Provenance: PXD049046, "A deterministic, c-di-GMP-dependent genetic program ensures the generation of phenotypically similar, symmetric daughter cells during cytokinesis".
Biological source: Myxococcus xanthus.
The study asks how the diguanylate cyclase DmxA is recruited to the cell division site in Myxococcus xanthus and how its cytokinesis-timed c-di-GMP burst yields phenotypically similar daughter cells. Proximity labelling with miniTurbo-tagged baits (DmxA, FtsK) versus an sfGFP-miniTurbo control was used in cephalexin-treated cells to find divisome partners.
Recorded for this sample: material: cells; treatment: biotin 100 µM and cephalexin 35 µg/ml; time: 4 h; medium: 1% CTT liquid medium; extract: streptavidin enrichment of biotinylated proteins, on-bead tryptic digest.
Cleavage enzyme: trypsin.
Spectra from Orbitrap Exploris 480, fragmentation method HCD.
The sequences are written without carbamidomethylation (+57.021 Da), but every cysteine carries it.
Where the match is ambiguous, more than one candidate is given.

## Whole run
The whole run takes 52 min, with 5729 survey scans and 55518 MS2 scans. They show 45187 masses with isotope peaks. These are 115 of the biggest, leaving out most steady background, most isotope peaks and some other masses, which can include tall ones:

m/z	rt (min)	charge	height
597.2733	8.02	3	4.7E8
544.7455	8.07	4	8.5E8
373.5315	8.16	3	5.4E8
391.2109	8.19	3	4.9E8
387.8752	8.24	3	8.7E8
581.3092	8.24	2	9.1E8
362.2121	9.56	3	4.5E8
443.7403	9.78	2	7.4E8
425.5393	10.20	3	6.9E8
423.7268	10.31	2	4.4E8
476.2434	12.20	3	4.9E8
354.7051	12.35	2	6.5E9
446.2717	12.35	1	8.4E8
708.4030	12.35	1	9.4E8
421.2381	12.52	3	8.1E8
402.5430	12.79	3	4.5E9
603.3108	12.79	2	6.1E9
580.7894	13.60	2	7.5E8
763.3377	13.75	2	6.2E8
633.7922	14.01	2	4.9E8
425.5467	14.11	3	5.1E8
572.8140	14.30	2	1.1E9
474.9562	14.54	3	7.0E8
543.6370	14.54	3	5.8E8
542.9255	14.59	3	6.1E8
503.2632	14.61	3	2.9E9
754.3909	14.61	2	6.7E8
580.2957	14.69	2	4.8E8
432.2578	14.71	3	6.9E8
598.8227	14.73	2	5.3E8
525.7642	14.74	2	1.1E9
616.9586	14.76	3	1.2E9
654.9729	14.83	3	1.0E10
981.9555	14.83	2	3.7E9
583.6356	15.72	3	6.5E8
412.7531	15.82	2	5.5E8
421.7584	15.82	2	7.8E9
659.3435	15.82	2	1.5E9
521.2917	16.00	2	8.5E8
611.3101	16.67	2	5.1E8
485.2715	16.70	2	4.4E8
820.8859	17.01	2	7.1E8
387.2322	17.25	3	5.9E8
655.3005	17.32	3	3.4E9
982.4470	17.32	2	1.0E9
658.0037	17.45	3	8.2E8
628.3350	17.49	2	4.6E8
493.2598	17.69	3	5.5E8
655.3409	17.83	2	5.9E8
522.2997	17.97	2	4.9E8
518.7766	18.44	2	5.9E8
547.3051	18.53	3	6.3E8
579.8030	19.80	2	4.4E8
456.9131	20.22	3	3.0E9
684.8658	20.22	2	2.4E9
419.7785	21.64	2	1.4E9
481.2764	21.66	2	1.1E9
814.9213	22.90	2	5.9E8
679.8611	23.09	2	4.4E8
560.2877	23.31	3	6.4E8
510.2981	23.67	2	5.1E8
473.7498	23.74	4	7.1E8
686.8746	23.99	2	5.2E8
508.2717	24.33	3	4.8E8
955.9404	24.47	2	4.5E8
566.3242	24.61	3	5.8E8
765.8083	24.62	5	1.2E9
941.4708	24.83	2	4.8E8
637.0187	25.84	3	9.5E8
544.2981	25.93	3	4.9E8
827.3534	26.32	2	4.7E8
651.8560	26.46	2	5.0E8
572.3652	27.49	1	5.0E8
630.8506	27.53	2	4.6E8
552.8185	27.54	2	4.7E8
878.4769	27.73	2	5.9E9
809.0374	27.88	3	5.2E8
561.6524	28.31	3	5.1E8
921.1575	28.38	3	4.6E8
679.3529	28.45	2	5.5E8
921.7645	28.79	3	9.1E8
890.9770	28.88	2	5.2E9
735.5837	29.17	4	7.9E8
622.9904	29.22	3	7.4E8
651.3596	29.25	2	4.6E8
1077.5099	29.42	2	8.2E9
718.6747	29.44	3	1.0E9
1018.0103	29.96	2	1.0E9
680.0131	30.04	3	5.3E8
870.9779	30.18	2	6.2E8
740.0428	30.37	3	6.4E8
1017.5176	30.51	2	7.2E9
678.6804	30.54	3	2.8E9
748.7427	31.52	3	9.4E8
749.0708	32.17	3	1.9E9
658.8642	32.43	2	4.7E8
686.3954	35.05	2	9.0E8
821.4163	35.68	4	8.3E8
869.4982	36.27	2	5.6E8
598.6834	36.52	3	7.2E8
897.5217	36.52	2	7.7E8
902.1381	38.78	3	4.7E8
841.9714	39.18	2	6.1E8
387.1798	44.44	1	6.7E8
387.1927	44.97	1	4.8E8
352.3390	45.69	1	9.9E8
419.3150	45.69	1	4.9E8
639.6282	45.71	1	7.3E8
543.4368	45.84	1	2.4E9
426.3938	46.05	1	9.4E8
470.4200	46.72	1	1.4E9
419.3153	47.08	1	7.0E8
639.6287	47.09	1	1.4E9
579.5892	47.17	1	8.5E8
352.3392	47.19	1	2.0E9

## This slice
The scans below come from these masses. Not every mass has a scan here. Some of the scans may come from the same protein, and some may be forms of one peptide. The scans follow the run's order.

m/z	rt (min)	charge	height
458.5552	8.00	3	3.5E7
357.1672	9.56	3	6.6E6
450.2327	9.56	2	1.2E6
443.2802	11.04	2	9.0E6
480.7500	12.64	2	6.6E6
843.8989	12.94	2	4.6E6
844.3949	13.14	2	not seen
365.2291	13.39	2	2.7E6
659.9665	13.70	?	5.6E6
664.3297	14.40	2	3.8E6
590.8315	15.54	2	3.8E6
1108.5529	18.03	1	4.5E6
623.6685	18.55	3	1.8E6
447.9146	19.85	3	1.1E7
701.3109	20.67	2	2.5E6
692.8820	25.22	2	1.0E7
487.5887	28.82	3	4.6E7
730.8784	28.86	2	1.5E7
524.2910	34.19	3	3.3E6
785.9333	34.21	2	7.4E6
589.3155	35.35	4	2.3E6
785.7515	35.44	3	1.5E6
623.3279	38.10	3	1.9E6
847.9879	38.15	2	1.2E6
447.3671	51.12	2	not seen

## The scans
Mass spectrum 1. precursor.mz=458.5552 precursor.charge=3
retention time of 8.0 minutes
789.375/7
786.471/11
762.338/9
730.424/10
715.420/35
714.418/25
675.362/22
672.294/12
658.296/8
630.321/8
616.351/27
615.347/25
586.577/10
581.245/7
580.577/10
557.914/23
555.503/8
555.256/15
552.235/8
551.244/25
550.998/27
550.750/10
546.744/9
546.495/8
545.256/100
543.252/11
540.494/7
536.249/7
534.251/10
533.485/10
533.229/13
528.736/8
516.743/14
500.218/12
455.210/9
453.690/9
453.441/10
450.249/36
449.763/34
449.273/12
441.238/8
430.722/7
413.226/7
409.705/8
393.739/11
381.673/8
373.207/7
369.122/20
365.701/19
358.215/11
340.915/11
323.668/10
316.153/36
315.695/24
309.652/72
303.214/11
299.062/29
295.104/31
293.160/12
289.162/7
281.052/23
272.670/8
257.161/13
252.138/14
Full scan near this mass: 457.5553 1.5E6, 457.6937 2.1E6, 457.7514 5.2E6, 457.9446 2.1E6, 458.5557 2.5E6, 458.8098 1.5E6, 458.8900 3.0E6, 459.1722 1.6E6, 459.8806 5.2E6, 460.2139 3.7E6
Ion assignments: 289.162 [y3] | 315.695 [y6++] | 373.207 [y7++] | 430.722 [y8++] | 516.743 [y10++] | 534.251 [b12-H2O++] | 536.249 [y11-H2O++] | 543.252 [b12++] | 545.256 [y11++]
Proposed peptide: GGGLGGDDDKRGGGR
Match confidence: 90%
Competing matches: none

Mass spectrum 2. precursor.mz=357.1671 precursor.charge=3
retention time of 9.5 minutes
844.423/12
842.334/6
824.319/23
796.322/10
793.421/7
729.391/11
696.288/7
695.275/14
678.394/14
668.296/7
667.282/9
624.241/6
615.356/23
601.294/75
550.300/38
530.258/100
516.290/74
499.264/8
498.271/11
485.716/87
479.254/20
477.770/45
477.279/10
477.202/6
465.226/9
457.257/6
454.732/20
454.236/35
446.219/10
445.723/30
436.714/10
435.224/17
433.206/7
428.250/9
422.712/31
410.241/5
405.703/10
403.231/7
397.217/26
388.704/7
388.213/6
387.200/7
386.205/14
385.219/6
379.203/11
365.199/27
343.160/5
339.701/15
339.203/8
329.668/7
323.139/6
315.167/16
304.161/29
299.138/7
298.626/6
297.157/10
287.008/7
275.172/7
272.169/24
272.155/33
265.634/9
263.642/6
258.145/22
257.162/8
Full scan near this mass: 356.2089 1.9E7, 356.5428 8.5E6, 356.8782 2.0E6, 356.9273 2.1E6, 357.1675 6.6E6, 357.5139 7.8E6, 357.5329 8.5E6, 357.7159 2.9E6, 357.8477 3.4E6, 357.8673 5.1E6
Ion assignments: 258.145 [y2-H2O] | 388.213 [a3] | 405.703 [y6++] | 477.202 [y7-NH3++] | 485.716 [y7++]
Proposed peptide: VCRFCAEK
Match confidence: 30%
Competing matches: none
Probable second peptide in the scan: YNDKFQQK, charge 3, m/z 357.51; its peaks: 275.172 [y2] | 403.231 [y3] | 550.300 [y4] | 678.394 [y5] | 793.421 [y6]

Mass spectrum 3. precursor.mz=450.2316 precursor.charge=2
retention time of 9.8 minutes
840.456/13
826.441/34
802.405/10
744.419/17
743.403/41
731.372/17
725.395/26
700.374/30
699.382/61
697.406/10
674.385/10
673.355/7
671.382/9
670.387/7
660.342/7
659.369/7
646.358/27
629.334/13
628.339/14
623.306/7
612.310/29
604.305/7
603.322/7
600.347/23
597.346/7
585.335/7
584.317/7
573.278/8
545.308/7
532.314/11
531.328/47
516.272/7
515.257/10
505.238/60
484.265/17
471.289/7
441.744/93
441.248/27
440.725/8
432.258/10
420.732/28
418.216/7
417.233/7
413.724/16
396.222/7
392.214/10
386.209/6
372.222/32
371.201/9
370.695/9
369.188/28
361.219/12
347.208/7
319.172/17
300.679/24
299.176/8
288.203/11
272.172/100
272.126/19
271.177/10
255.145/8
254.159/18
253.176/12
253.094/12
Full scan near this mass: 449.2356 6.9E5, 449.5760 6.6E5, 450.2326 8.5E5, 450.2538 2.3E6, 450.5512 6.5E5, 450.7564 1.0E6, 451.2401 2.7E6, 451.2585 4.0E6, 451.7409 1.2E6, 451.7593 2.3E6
Ion assignments: 254.159 [y2-H2O] | 255.145 [y2-NH3] | 272.126 [b3] | 272.172 [y2] | 369.188 [y3-H2O] | 515.257 [y4] | 628.339 [y5] | 699.382 [y6]
Proposed peptide: AEALQDPR
Match confidence: 99%
Competing matches: none

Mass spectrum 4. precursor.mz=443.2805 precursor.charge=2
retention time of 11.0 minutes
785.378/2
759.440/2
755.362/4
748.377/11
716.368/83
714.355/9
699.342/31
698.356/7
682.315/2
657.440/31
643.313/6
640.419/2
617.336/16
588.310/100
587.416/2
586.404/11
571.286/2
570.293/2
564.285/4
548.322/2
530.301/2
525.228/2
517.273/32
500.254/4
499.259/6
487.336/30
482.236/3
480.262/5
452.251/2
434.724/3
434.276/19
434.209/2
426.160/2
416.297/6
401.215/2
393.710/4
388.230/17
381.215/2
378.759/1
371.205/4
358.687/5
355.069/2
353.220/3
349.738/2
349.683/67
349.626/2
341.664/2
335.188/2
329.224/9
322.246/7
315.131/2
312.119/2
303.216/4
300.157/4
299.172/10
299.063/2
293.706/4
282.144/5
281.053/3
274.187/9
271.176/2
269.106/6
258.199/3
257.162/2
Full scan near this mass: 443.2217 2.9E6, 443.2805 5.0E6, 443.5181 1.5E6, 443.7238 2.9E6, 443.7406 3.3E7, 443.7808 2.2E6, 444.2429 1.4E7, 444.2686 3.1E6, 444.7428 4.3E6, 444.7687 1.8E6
Ion assignments: 282.144 [b3-H2O] | 293.706 [y5++] | 300.157 [b3] | 303.216 [y2] | 329.224 [y6++] | 378.759 [y7++] | 381.215 [b4-H2O] | 416.297 [y3] | 434.276 [p-H2O++] | 452.251 [b5-H2O] | 487.336 [y4] | 586.404 [y5] | 640.419 [y6-NH3] | 657.440 [y6]
Proposed peptide: EVAVAIKR
Match confidence: 99%
Competing matches: none
Probable second peptide in the scan: GLQAENVR, charge 2, m/z 443.74; its peaks: 274.187 [y2] | 299.172 [b3] | 388.230 [y3] | 517.273 [y4] | 588.310 [y5] | 716.368 [y6]

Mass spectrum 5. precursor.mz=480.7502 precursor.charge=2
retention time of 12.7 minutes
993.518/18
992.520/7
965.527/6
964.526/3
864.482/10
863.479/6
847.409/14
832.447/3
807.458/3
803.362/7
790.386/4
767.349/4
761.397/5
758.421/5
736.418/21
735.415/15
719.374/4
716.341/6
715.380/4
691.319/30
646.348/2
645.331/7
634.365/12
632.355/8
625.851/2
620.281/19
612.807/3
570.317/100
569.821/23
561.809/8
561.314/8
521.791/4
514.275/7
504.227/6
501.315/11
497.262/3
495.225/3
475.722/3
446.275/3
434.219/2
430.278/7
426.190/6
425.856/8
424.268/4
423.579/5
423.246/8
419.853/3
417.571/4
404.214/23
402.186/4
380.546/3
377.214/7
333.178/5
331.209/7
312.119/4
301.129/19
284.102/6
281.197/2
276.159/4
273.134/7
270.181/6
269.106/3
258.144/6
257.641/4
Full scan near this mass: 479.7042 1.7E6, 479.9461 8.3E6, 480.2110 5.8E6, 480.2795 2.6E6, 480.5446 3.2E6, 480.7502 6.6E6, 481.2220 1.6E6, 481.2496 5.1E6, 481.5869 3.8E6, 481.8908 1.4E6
Ion assignments: 270.181 [b3] | 434.219 [y3] | 620.281 [y5] | 691.319 [y6] | 790.386 [y7] | 847.409 [y8]
Proposed peptide: LGVAGEQMR
Match confidence: 90%
Competing matches: none

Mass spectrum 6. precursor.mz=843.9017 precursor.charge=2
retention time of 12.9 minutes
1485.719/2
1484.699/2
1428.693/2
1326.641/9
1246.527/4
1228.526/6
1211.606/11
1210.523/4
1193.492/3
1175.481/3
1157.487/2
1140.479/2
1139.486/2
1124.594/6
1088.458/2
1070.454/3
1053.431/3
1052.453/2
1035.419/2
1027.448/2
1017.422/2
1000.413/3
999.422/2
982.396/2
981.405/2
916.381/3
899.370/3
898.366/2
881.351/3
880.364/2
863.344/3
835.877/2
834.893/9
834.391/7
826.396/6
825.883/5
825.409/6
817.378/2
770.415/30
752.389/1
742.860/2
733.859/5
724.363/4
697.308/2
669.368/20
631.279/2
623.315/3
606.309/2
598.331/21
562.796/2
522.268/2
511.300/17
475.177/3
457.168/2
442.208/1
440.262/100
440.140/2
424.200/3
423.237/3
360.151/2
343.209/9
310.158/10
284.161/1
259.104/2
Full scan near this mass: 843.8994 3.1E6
Ion assignments: 259.104 [b3] | 343.209 [y3] | 360.151 [b4] | 423.237 [y4-NH3] | 424.200 [SK(bio)-H2O internal] | 440.262 [y4] | 442.208 [SK(bio) internal] | 457.168 [b5-H2O] | 475.177 [b5] | 511.300 [y5] | 562.796 [y9++] | 598.331 [y6] | 606.309 [y10++] | 669.368 [y7] | 733.859 [y13-H2O++] | 742.860 [y13++] | 770.415 [y8] | 834.391 [p-H2O++] | 834.893 [p-NH3++] | 898.366 [b7-H2O] | 899.370 [b7-H2O iso1] | 916.381 [b7] | 999.422 [b8-H2O] | 1000.413 [b8-NH3] | 1017.422 [b8] | 1070.454 [b9-H2O] | 1088.458 [b9] | 1124.594 [y9] | 1157.487 [b10-H2O] | 1175.481 [b10] | 1211.606 [y10] | 1228.526 [b11-H2O] | 1246.527 [b11] | 1326.641 [y11] | 1484.699 [y13]
Proposed peptide: SNGTDSK(bio)TASAPPAR via the M+1 peak
Match confidence: 90%
Competing matches: none

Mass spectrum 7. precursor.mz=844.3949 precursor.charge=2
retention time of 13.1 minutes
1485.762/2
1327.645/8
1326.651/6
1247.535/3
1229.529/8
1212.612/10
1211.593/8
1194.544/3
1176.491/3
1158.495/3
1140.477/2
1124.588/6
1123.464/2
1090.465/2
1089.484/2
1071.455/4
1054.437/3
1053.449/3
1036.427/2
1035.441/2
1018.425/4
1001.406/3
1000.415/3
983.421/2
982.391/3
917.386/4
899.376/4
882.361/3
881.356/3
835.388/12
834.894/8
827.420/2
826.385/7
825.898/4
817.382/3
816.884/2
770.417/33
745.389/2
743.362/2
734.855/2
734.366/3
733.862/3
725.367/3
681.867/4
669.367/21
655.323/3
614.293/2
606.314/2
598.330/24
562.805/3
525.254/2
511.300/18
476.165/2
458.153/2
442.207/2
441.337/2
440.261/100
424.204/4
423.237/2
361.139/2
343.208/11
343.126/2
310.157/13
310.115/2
Ion assignments: 343.126 [b4-H2O] | 343.208 [y3] | 361.139 [b4] | 423.237 [y4-NH3] | 440.261 [y4] | 458.153 [b5-H2O] | 476.165 [b5] | 511.300 [y5] | 562.805 [y9++] | 598.330 [y6] | 606.314 [y10++] | 614.293 [SK(bio)TA internal] | 655.323 [y11-NH3++] | 669.367 [y7] | 733.862 [y13-H2O++] | 734.366 [y13-H2O++ iso1] | 770.417 [y8] | 834.894 [p-H2O++] | 835.388 [p-NH3++] | 1000.415 [b8-H2O] | 1001.406 [b8-NH3] | 1018.425 [b8] | 1071.455 [b9-H2O] | 1124.588 [y9] | 1158.495 [b10-H2O] | 1176.491 [b10] | 1229.529 [b11-H2O] | 1247.535 [b11] | 1326.651 [y11] | 1327.645 [y11 iso1]
Proposed peptide: SN(deam)GTDSK(bio)TASAPPAR via the M+1 peak
Match confidence: 90%
Competing matches: none

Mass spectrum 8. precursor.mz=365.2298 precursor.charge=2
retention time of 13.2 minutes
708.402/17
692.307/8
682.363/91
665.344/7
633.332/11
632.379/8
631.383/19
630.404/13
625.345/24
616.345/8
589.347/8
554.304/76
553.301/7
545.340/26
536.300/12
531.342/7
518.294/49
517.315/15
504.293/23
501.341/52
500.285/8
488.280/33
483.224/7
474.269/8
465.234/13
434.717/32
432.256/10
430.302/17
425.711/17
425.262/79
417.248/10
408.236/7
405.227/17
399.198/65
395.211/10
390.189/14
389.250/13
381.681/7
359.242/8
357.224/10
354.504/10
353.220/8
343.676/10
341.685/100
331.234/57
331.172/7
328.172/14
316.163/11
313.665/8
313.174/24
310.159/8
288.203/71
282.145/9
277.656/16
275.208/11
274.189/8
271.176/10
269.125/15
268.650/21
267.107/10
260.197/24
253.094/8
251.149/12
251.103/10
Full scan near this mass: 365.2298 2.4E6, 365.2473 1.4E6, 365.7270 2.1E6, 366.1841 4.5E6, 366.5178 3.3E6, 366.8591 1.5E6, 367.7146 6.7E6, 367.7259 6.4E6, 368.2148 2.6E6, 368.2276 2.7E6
Compared with scan 4, the neutral mass is about 156.10 Da lighter. Moved by the same mass: scan 4's y3 to 260.197 (y2 here), y4 to 331.234 (y3 here), y5 to 430.302 (y4 here), y6 to 501.341 (y5 here).
Ion assignments: 260.197 [y2] | 282.145 [b3-H2O] | 331.234 [y3] | 430.302 [y4] | 501.341 [y5]
Proposed peptide: EVAVAIK
Match confidence: 75%
Competing matches: none
Probable second peptide in the scan: DLADGAEHLR, charge 3, m/z 366.18; its peaks: 288.203 [y2] | 425.262 [y3] | 554.304 [y4] | 625.345 [y5] | 682.363 [y6]

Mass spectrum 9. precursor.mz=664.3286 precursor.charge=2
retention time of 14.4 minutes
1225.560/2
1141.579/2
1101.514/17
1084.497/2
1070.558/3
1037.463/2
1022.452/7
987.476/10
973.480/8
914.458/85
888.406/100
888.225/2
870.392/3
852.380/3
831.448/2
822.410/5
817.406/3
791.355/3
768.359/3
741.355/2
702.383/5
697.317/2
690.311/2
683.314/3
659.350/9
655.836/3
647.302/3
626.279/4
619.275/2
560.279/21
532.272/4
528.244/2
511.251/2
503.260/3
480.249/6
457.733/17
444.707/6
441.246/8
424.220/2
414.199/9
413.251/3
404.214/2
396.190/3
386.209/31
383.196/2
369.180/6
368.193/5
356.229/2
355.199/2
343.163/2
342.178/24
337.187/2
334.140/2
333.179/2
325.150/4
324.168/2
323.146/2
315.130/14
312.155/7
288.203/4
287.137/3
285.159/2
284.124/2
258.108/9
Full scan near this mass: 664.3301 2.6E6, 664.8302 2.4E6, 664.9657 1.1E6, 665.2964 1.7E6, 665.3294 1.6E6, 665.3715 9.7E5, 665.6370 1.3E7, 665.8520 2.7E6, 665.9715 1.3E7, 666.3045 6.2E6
Ion assignments: 258.108 [b3] | 284.124 [PDA internal] | 287.137 [a4] | 312.155 [VPD internal] | 315.130 [b4] | 343.163 [VQD internal] | 369.180 [GVPD internal] | 383.196 [VPDA internal] | 396.190 [b5-H2O] | 404.214 [y4] | 414.199 [b5] | 457.733 [y9++] | 511.251 [b6] | 532.272 [y5] | 626.279 [b7] | 697.317 [b8] | 702.383 [y7] | 817.406 [y8] | 914.458 [y9] | 1022.452 [b11-NH3] | 1070.558 [y11] | 1141.579 [y12]
Proposed peptide: GEAGVPDAVQDAAK
Match confidence: 99%
Competing matches: none

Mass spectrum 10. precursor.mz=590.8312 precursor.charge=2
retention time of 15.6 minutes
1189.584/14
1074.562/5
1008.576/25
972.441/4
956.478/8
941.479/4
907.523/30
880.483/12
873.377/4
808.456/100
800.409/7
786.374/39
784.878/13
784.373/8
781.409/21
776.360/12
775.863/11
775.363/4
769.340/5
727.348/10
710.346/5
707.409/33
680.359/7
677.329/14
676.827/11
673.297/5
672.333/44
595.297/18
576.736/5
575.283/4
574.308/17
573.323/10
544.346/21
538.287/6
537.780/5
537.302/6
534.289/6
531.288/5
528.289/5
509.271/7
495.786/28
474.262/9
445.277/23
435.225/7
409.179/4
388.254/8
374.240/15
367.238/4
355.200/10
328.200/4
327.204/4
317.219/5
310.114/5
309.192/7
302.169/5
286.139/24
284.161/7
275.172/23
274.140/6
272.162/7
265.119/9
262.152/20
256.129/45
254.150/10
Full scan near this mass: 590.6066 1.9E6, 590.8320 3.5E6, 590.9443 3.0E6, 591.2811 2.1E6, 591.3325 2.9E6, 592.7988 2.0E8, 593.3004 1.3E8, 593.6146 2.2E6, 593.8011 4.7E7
Ion assignments: 256.129 [b3-H2O] | 265.119 [TY internal] | 274.140 [b3] | 275.172 [y3] | 284.161 [TTV-H2O internal] | 302.169 [TTV internal] | 327.204 [VAVG internal] | 355.200 [b4-H2O] | 374.240 [y4] | 435.225 [TYVA internal] | 445.277 [y5] | 495.786 [y10-H2O++] | 544.346 [y6] | 707.409 [y7] | 808.456 [y8] | 907.523 [y9] | 1008.576 [y10]
Proposed peptide: ATTVTYVAVGAK
Match confidence: 99%
Competing matches: none

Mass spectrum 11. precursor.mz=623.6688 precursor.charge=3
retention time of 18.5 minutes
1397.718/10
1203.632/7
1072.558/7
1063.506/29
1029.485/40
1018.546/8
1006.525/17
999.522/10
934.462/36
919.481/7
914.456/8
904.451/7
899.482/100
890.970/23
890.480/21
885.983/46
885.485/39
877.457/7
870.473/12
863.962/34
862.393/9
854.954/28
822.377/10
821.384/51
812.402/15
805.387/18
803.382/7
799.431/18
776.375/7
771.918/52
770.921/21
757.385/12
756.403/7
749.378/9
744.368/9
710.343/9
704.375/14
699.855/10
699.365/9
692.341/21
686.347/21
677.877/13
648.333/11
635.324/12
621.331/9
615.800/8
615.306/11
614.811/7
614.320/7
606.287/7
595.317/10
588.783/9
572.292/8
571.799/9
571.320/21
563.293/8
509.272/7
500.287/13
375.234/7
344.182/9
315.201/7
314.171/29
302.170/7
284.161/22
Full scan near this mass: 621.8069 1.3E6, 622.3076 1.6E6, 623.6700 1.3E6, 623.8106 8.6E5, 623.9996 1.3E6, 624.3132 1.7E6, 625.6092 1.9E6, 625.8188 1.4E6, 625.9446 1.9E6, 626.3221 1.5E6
Ion assignments: none
Proposed peptide: not identified

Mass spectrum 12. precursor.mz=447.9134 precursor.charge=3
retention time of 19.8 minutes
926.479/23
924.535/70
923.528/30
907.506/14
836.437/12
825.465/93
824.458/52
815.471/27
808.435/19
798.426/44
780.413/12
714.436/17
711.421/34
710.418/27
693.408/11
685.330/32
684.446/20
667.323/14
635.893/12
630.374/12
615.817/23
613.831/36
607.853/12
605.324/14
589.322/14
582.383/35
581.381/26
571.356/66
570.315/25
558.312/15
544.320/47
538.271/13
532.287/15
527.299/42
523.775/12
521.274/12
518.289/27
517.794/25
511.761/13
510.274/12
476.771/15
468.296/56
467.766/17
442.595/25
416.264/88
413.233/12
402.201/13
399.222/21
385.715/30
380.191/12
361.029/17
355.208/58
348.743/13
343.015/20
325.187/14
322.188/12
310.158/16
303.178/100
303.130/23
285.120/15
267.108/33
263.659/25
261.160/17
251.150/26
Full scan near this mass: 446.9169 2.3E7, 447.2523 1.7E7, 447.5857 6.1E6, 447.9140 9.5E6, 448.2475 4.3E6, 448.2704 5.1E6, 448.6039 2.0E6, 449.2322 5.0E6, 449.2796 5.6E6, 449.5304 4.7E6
Ion assignments: 261.160 [b2] | 303.178 [y3] | 380.191 [LEH internal] | 416.264 [y4] | 467.766 [y9-H2O++] | 476.771 [y9++] | 511.761 [b9-NH3++] | 527.299 [y5-NH3] | 532.287 [y10-H2O++] | 544.320 [y5] | 589.322 [y11-NH3++] | 667.323 [b6-H2O] | 685.330 [b6] | 714.436 [y7] | 780.413 [b7-H2O] | 798.426 [b7] | 815.471 [y8] | 926.479 [b8]
Proposed peptide: FLEHTGIQIAGR
Match confidence: 99%
Competing matches: none
Probable second peptide in the scan: LSSQVNEILHAK, charge 3, m/z 446.92; its peaks: 355.208 [y3] | 468.296 [y4] | 581.381 [y5] | 710.418 [y6] | 824.458 [y7] | 923.528 [y8]

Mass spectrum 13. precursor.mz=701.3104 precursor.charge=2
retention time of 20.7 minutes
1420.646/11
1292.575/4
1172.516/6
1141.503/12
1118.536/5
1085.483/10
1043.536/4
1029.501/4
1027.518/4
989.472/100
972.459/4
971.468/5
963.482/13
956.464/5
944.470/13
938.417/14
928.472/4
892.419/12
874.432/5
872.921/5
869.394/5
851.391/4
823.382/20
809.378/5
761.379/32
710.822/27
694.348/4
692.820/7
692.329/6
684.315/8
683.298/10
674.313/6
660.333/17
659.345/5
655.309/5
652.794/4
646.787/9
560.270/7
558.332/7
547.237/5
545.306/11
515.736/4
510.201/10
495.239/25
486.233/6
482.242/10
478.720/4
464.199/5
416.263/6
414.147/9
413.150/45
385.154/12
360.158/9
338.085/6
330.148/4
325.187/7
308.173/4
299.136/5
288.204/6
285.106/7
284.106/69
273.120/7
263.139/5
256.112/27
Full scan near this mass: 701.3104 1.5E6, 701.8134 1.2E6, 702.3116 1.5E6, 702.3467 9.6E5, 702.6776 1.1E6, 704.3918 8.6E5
Ion assignments: 299.136 [b4-H2O] | 694.348 [y6] | 823.382 [y7] | 938.417 [y8] | 1085.483 [y9] | 1172.516 [y10]
Proposed peptide: GATSFDEMTDLSK
Match confidence: 90%
Competing matches: none

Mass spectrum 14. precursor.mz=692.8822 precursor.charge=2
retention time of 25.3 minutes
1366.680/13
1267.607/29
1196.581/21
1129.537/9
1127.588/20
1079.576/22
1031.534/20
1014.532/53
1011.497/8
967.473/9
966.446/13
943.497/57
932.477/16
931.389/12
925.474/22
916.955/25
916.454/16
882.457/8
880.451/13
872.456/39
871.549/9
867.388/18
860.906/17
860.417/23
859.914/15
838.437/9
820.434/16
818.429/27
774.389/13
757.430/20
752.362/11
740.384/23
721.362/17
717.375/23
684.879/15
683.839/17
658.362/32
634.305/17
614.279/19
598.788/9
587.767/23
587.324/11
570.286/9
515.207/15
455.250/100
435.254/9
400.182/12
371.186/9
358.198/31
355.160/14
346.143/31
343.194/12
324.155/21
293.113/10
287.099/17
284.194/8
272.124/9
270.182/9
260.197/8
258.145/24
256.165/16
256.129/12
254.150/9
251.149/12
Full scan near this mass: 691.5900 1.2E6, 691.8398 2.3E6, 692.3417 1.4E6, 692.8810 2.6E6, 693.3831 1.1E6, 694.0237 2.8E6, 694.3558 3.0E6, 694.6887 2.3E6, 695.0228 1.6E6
Ion assignments: 256.165 [LAA internal] | 258.145 [b3] | 343.194 [GTLA internal] | 587.324 [y5] | 658.362 [y6] | 757.430 [y7] | 872.456 [y8] | 943.497 [y9] | 1014.532 [y10]
Proposed peptide: VGTLAADVAQNLGR
Match confidence: 99%
Competing matches: none

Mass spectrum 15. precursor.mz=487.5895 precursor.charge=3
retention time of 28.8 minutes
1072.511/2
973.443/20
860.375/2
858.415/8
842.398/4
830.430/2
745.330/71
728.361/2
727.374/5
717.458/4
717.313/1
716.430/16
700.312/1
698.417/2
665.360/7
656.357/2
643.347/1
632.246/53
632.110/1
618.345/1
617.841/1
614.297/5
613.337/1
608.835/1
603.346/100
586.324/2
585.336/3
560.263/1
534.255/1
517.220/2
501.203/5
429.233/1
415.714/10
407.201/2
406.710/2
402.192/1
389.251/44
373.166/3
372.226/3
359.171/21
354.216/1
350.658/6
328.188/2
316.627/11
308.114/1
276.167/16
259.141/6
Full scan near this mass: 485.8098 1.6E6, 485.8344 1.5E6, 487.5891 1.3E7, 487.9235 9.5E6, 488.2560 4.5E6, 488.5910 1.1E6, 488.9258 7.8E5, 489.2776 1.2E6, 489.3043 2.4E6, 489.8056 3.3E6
Ion assignments: 259.141 [y2-NH3] | 276.167 [y2] | 308.114 [b5-NH3++] | 316.627 [b5++] | 328.188 [LDV internal] | 372.226 [y3-NH3] | 373.166 [b6++] | 389.251 [y3] | 402.192 [b3] | 429.233 [DVLT internal] | 501.203 [NRDD internal] | 517.220 [b4] | 585.336 [y5-H2O] | 586.324 [y5-NH3] | 603.346 [y5] | 632.246 [b5] | 656.357 [y11-H2O++] | 665.360 [y11++] | 698.417 [y6-H2O] | 716.430 [y6] | 745.330 [b6] | 858.415 [b7] | 973.443 [b8] | 1072.511 [b9]
Proposed peptide: MNRDDLLDVLTR
Match confidence: 99%
Competing matches: none

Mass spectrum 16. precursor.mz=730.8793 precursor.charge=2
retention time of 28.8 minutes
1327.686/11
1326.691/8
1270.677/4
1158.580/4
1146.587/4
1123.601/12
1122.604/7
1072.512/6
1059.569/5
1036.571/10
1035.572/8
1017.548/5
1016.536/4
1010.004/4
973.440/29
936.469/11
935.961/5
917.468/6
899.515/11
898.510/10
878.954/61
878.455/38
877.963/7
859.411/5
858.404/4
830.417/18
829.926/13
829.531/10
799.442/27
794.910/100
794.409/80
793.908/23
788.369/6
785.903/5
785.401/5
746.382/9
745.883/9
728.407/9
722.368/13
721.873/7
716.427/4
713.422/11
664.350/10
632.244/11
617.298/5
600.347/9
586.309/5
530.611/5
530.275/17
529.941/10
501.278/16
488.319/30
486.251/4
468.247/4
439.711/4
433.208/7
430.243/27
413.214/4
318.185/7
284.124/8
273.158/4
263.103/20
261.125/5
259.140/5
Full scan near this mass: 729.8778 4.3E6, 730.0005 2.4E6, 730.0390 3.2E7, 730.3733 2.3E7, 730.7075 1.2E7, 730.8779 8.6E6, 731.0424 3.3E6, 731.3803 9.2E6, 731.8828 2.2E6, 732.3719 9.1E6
Same neutral mass as scan 15, at another charge and at about the same time. Recurring here: scan 15's b5, b7, b8, b9 and y6.
Ion assignments: 259.140 [y2-NH3] | 488.319 [y4] | 632.244 [b5] | 716.427 [y6] | 721.873 [p-H2O++] | 722.368 [p-NH3++] | 830.417 [a7] | 858.404 [b7] | 859.411 [b7 iso1] | 973.440 [b8] | 1059.569 [y9] | 1072.512 [b9]
Proposed peptide: MNRDDLLDVLTR
Match confidence: 90%
Competing matches: none
Probable second peptide in the scan: GLFDPAPYGFSHVAQVAPGTR, charge 3, m/z 729.70; its peaks: 430.243 [y4] | 433.208 [b4] | 501.278 [y5] | 600.347 [y6] | 728.407 [y7] | 799.442 [y8] | 898.510 [y9] | 1035.572 [y10] | 1122.604 [y11] | 1326.691 [y13]

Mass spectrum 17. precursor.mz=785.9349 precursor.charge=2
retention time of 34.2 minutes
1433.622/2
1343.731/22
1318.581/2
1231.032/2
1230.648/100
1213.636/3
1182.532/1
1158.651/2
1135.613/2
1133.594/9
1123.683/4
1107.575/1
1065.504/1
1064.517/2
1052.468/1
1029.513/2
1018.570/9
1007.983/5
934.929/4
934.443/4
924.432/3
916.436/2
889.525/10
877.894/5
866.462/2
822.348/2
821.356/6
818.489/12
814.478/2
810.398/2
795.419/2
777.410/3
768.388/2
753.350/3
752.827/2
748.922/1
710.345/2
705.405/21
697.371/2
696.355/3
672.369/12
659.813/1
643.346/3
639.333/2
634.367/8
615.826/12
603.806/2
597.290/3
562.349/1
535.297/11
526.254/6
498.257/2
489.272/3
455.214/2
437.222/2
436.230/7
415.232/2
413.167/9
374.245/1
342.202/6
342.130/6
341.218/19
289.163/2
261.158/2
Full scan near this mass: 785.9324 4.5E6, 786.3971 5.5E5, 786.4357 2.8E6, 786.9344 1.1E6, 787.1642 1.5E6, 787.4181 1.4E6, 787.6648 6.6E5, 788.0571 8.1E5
Ion assignments: 289.163 [y2] | 341.218 [b3] | 342.130 [PDE internal] | 413.167 [PDEA internal] | 436.230 [y3] | 455.214 [LPDE internal] | 526.254 [PDEAI internal] | 535.297 [y4] | 597.290 [PDEAIA internal] | 615.826 [y11++] | 634.367 [y5] | 672.369 [y12++] | 705.405 [y6] | 818.489 [y7] | 866.462 [b8] | 889.525 [y8] | 1018.570 [y9] | 1133.594 [y10] | 1230.648 [y11] | 1343.731 [y12]
Proposed peptide: VQLPDEAIAVVFNR
Match confidence: 99%
Competing matches: none
Probable second peptide in the scan: AFHELGFNITEGYGLTEAAPVLAVTKPGNK, charge 4, m/z 786.91; its peaks: 415.232 [y4] | 814.478 [y8] | 916.436 [b8] | 1029.513 [b9] | 1123.683 [y11]

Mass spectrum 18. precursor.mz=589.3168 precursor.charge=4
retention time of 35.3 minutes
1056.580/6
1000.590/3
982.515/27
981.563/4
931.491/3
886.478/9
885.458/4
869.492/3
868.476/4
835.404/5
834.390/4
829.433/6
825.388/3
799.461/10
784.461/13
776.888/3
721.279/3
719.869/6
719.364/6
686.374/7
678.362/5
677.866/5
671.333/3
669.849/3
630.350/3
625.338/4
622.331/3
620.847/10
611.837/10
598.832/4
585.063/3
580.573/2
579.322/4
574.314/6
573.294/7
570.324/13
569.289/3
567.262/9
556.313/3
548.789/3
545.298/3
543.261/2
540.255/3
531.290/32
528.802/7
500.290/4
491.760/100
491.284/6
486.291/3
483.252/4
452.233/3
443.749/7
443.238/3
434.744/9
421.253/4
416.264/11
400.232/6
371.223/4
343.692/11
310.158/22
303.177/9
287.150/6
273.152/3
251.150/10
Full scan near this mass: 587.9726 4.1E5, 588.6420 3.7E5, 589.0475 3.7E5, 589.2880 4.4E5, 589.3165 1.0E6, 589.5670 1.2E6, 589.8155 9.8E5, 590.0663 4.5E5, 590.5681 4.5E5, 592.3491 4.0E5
Ion assignments: 251.150 [b2] | 287.150 [b5++] | 303.177 [y2] | 343.692 [b6++] | 400.232 [b7++] | 416.264 [y3] | 434.744 [b8-H2O++] | 443.238 [y5++] | 443.749 [b8++] | 452.233 [PK(bio) internal] | 483.252 [y6-NH3++] | 491.284 [b9-H2O++] | 491.760 [y6++] | 500.290 [b9++] | 528.802 [b10++] | 531.290 [y4] | 545.298 [a5] | 548.789 [y7++] | 567.262 [PK(bio)D internal] | 570.324 [b11-H2O++] | 573.294 [b5] | 579.322 [b11++] | 585.063 [p-NH3++++] | 620.847 [b12-H2O++] | 677.866 [b13-H2O++] | 678.362 [b13-NH3++] | 686.374 [b6] | 799.461 [b7] | 868.476 [b8-H2O] | 885.458 [y5] | 886.478 [b8] | 981.563 [b9-H2O] | 982.515 [y6] | 1056.580 [b10]
Proposed peptide: LHGQHLLSLGTTNPK(bio)DIQR
Match confidence: 90%
Competing matches: none

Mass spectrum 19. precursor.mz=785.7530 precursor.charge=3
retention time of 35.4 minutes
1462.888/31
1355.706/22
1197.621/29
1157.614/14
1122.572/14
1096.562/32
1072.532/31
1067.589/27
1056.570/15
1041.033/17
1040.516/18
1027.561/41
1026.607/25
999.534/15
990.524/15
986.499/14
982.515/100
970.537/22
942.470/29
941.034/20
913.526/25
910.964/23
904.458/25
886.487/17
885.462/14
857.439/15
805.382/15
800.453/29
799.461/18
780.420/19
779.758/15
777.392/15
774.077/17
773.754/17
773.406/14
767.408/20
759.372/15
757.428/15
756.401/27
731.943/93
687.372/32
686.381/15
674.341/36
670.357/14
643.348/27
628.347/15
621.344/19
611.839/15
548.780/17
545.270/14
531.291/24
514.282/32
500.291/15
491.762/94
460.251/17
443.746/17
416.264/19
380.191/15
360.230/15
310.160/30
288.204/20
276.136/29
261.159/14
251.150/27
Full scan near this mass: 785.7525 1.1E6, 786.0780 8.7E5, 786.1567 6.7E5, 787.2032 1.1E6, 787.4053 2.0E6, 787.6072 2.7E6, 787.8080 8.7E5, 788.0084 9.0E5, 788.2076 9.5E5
Ion assignments: 251.150 [b2] | 416.264 [y3] | 443.746 [b8++] | 491.762 [y6++] | 500.291 [b9++] | 531.291 [y4] | 548.780 [y7++] | 621.344 [b12-NH3++] | 686.381 [b6] | 799.461 [b7] | 885.462 [y5] | 886.487 [b8] | 982.515 [y6] | 1096.562 [y7] | 1197.621 [y8] | 1355.706 [b13-NH3]
Proposed peptide: LHGQHLLSLGTTNPK(bio)DIQR via the M+1 peak
Match confidence: 90%
Competing matches: none

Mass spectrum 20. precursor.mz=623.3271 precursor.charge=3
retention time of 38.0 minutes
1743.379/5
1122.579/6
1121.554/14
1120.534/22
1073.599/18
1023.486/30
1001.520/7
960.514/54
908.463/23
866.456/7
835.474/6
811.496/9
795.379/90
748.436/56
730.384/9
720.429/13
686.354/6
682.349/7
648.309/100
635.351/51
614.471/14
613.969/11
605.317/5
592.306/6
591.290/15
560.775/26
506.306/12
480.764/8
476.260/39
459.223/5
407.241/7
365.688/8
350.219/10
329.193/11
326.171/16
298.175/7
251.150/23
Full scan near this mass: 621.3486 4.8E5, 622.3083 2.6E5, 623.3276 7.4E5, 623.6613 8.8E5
Ion assignments: 251.150 [b2] | 326.171 [LPD internal] | 329.193 [y3] | 350.219 [b3] | 407.241 [b4] | 476.260 [y4] | 480.764 [b9++] | 506.306 [b5] | 560.775 [y10++] | 591.290 [y5] | 635.351 [b6] | 648.309 [y6] | 748.436 [b7] | 795.379 [y7] | 908.463 [y8] | 960.514 [b9] | 1023.486 [y9] | 1073.599 [b10] | 1120.534 [y10]
Proposed peptide: IHVGVELPDIFGDFGPR
Match confidence: 99%
Competing matches: none

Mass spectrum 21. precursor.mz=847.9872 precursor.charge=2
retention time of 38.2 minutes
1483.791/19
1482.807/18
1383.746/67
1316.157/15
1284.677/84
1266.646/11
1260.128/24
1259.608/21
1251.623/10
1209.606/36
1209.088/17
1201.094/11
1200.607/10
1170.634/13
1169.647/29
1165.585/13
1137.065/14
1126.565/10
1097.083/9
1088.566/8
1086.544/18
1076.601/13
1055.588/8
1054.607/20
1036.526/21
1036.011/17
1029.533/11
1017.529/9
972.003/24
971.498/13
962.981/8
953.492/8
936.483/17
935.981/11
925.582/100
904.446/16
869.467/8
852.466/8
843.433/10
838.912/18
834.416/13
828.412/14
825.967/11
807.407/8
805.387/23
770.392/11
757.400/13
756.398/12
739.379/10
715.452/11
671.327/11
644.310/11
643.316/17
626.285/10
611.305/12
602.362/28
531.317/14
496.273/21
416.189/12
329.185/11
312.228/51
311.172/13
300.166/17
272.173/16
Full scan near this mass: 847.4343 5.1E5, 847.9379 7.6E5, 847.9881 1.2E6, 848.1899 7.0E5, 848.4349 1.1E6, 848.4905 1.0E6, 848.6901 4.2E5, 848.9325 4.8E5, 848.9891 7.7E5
Ion assignments: 312.228 [b3] | 602.362 [y6] | 715.452 [y7] | 770.392 [b7] | 925.582 [y9] | 1169.647 [y11] | 1284.677 [y12] | 1383.746 [y13] | 1482.807 [y14]
Proposed peptide: VLVVDDEPLLASVLGR
Match confidence: 99%
Competing matches: none

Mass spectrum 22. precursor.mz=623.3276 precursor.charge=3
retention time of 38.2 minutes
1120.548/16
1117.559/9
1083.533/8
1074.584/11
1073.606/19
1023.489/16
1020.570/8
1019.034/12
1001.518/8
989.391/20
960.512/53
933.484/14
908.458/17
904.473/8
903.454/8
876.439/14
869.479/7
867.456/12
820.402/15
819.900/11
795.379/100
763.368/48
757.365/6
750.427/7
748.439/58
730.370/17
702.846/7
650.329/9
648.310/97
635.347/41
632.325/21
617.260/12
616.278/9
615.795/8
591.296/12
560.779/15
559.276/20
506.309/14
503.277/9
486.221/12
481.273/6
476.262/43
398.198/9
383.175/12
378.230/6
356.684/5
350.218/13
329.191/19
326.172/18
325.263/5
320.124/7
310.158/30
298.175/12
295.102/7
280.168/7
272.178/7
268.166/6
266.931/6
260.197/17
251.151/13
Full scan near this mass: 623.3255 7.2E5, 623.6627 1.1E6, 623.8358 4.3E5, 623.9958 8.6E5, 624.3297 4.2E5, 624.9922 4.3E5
Same precursor as scan 20 and at about the same time. Shared peaks include that scan's y4, y5, y6, y7, y8, y9, y10 and y10++.
Ion assignments: 251.151 [b2] | 320.124 [FGD internal] | 326.172 [LPD internal] | 329.191 [y3] | 350.218 [b3] | 398.198 [y7++] | 476.262 [y4] | 506.309 [b5] | 560.779 [y10++] | 591.296 [y5] | 635.347 [b6] | 648.310 [y6] | 748.439 [b7] | 795.379 [y7] | 908.458 [y8] | 960.512 [b9] | 1023.489 [y9] | 1073.606 [b10] | 1120.548 [y10]
Proposed peptide: IHVGVELPDIFGDFGPR
Match confidence: 99%
Competing matches: none

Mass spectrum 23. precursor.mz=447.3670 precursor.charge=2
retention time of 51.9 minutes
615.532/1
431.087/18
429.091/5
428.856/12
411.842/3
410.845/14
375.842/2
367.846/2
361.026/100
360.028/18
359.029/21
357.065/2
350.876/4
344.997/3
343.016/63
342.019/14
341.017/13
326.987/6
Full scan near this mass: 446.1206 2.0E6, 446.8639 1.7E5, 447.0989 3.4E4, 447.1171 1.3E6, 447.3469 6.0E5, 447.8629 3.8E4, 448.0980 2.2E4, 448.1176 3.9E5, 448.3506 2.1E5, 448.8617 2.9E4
Ion assignments: none
Proposed peptide: not identified

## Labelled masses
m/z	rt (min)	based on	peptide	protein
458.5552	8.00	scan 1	GGGLGGDDDKRGGGR	rpsR
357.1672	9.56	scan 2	VCRFCAEK (only a guess)	rpsR, if the peptide is right
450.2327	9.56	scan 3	AEALQDPR	histidine kinase (Q1D0H0)
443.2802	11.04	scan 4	EVAVAIKR	rpsR
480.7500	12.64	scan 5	LGVAGEQMR	histidine kinase (Q1D0H0)
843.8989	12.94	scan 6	SNGTDSK(bio)TASAPPAR via the M+1 peak	rpsR
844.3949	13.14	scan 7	SN(deam)GTDSK(bio)TASAPPAR via the M+1 peak	rpsR
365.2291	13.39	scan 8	EVAVAIK (uncertain)	rpsR, if the peptide is right
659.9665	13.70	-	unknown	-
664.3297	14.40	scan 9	GEAGVPDAVQDAAK	Amine oxidase domain-containing protein (Q1DAZ2)
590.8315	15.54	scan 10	ATTVTYVAVGAK	Amine oxidase domain-containing protein (Q1DAZ2)
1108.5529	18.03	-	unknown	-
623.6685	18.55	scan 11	unknown	-
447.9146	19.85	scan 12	FLEHTGIQIAGR	Amine oxidase domain-containing protein (Q1DAZ2)
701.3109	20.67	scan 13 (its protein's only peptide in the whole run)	GATSFDEMTDLSK	rlmN2 (rests on one peptide)
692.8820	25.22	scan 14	VGTLAADVAQNLGR	histidine kinase (Q1D0H0)
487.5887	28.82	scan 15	MNRDDLLDVLTR	Acyl carrier protein (A0A4Y6AJL4)
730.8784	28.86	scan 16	MNRDDLLDVLTR	Acyl carrier protein (A0A4Y6AJL4)
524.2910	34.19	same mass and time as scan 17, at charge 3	VQLPDEAIAVVFNR	histidine kinase (Q1D0H0)
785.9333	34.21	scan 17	VQLPDEAIAVVFNR	histidine kinase (Q1D0H0)
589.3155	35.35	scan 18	LHGQHLLSLGTTNPK(bio)DIQR	histidine kinase (Q1D0H0)
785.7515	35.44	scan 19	LHGQHLLSLGTTNPK(bio)DIQR via the M+1 peak	histidine kinase (Q1D0H0)
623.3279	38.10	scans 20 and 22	IHVGVELPDIFGDFGPR	histidine kinase (Q1D0H0)
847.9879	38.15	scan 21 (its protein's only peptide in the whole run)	VLVVDDEPLLASVLGR	histidine kinase (A0A7Y4IKJ1) (rests on one peptide)
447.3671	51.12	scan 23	unknown	-

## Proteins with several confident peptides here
- Scans 1, 4, 6 and 7: 3 peptides of Small ribosomal subunit protein bS18 (rpsR, Q1D290). These scans cover residues 2-16, 45-59 and 110-117 of its 131 residues. Scans 2 and 8 may belong here too.
- Scans 3, 5, 14, 17, 18, 19, 20 and 22: 6 peptides of histidine kinase (MXAN_5715, Q1D0H0). These scans cover residues 153-160, 172-185, 215-242, 269-282 and 310-326 of its 399 residues.
- Scans 9, 10 and 12: 3 peptides of Amine oxidase domain-containing protein (MXAN_1943, Q1DAZ2). These scans cover residues 269-282, 286-297 and 401-412 of its 437 residues.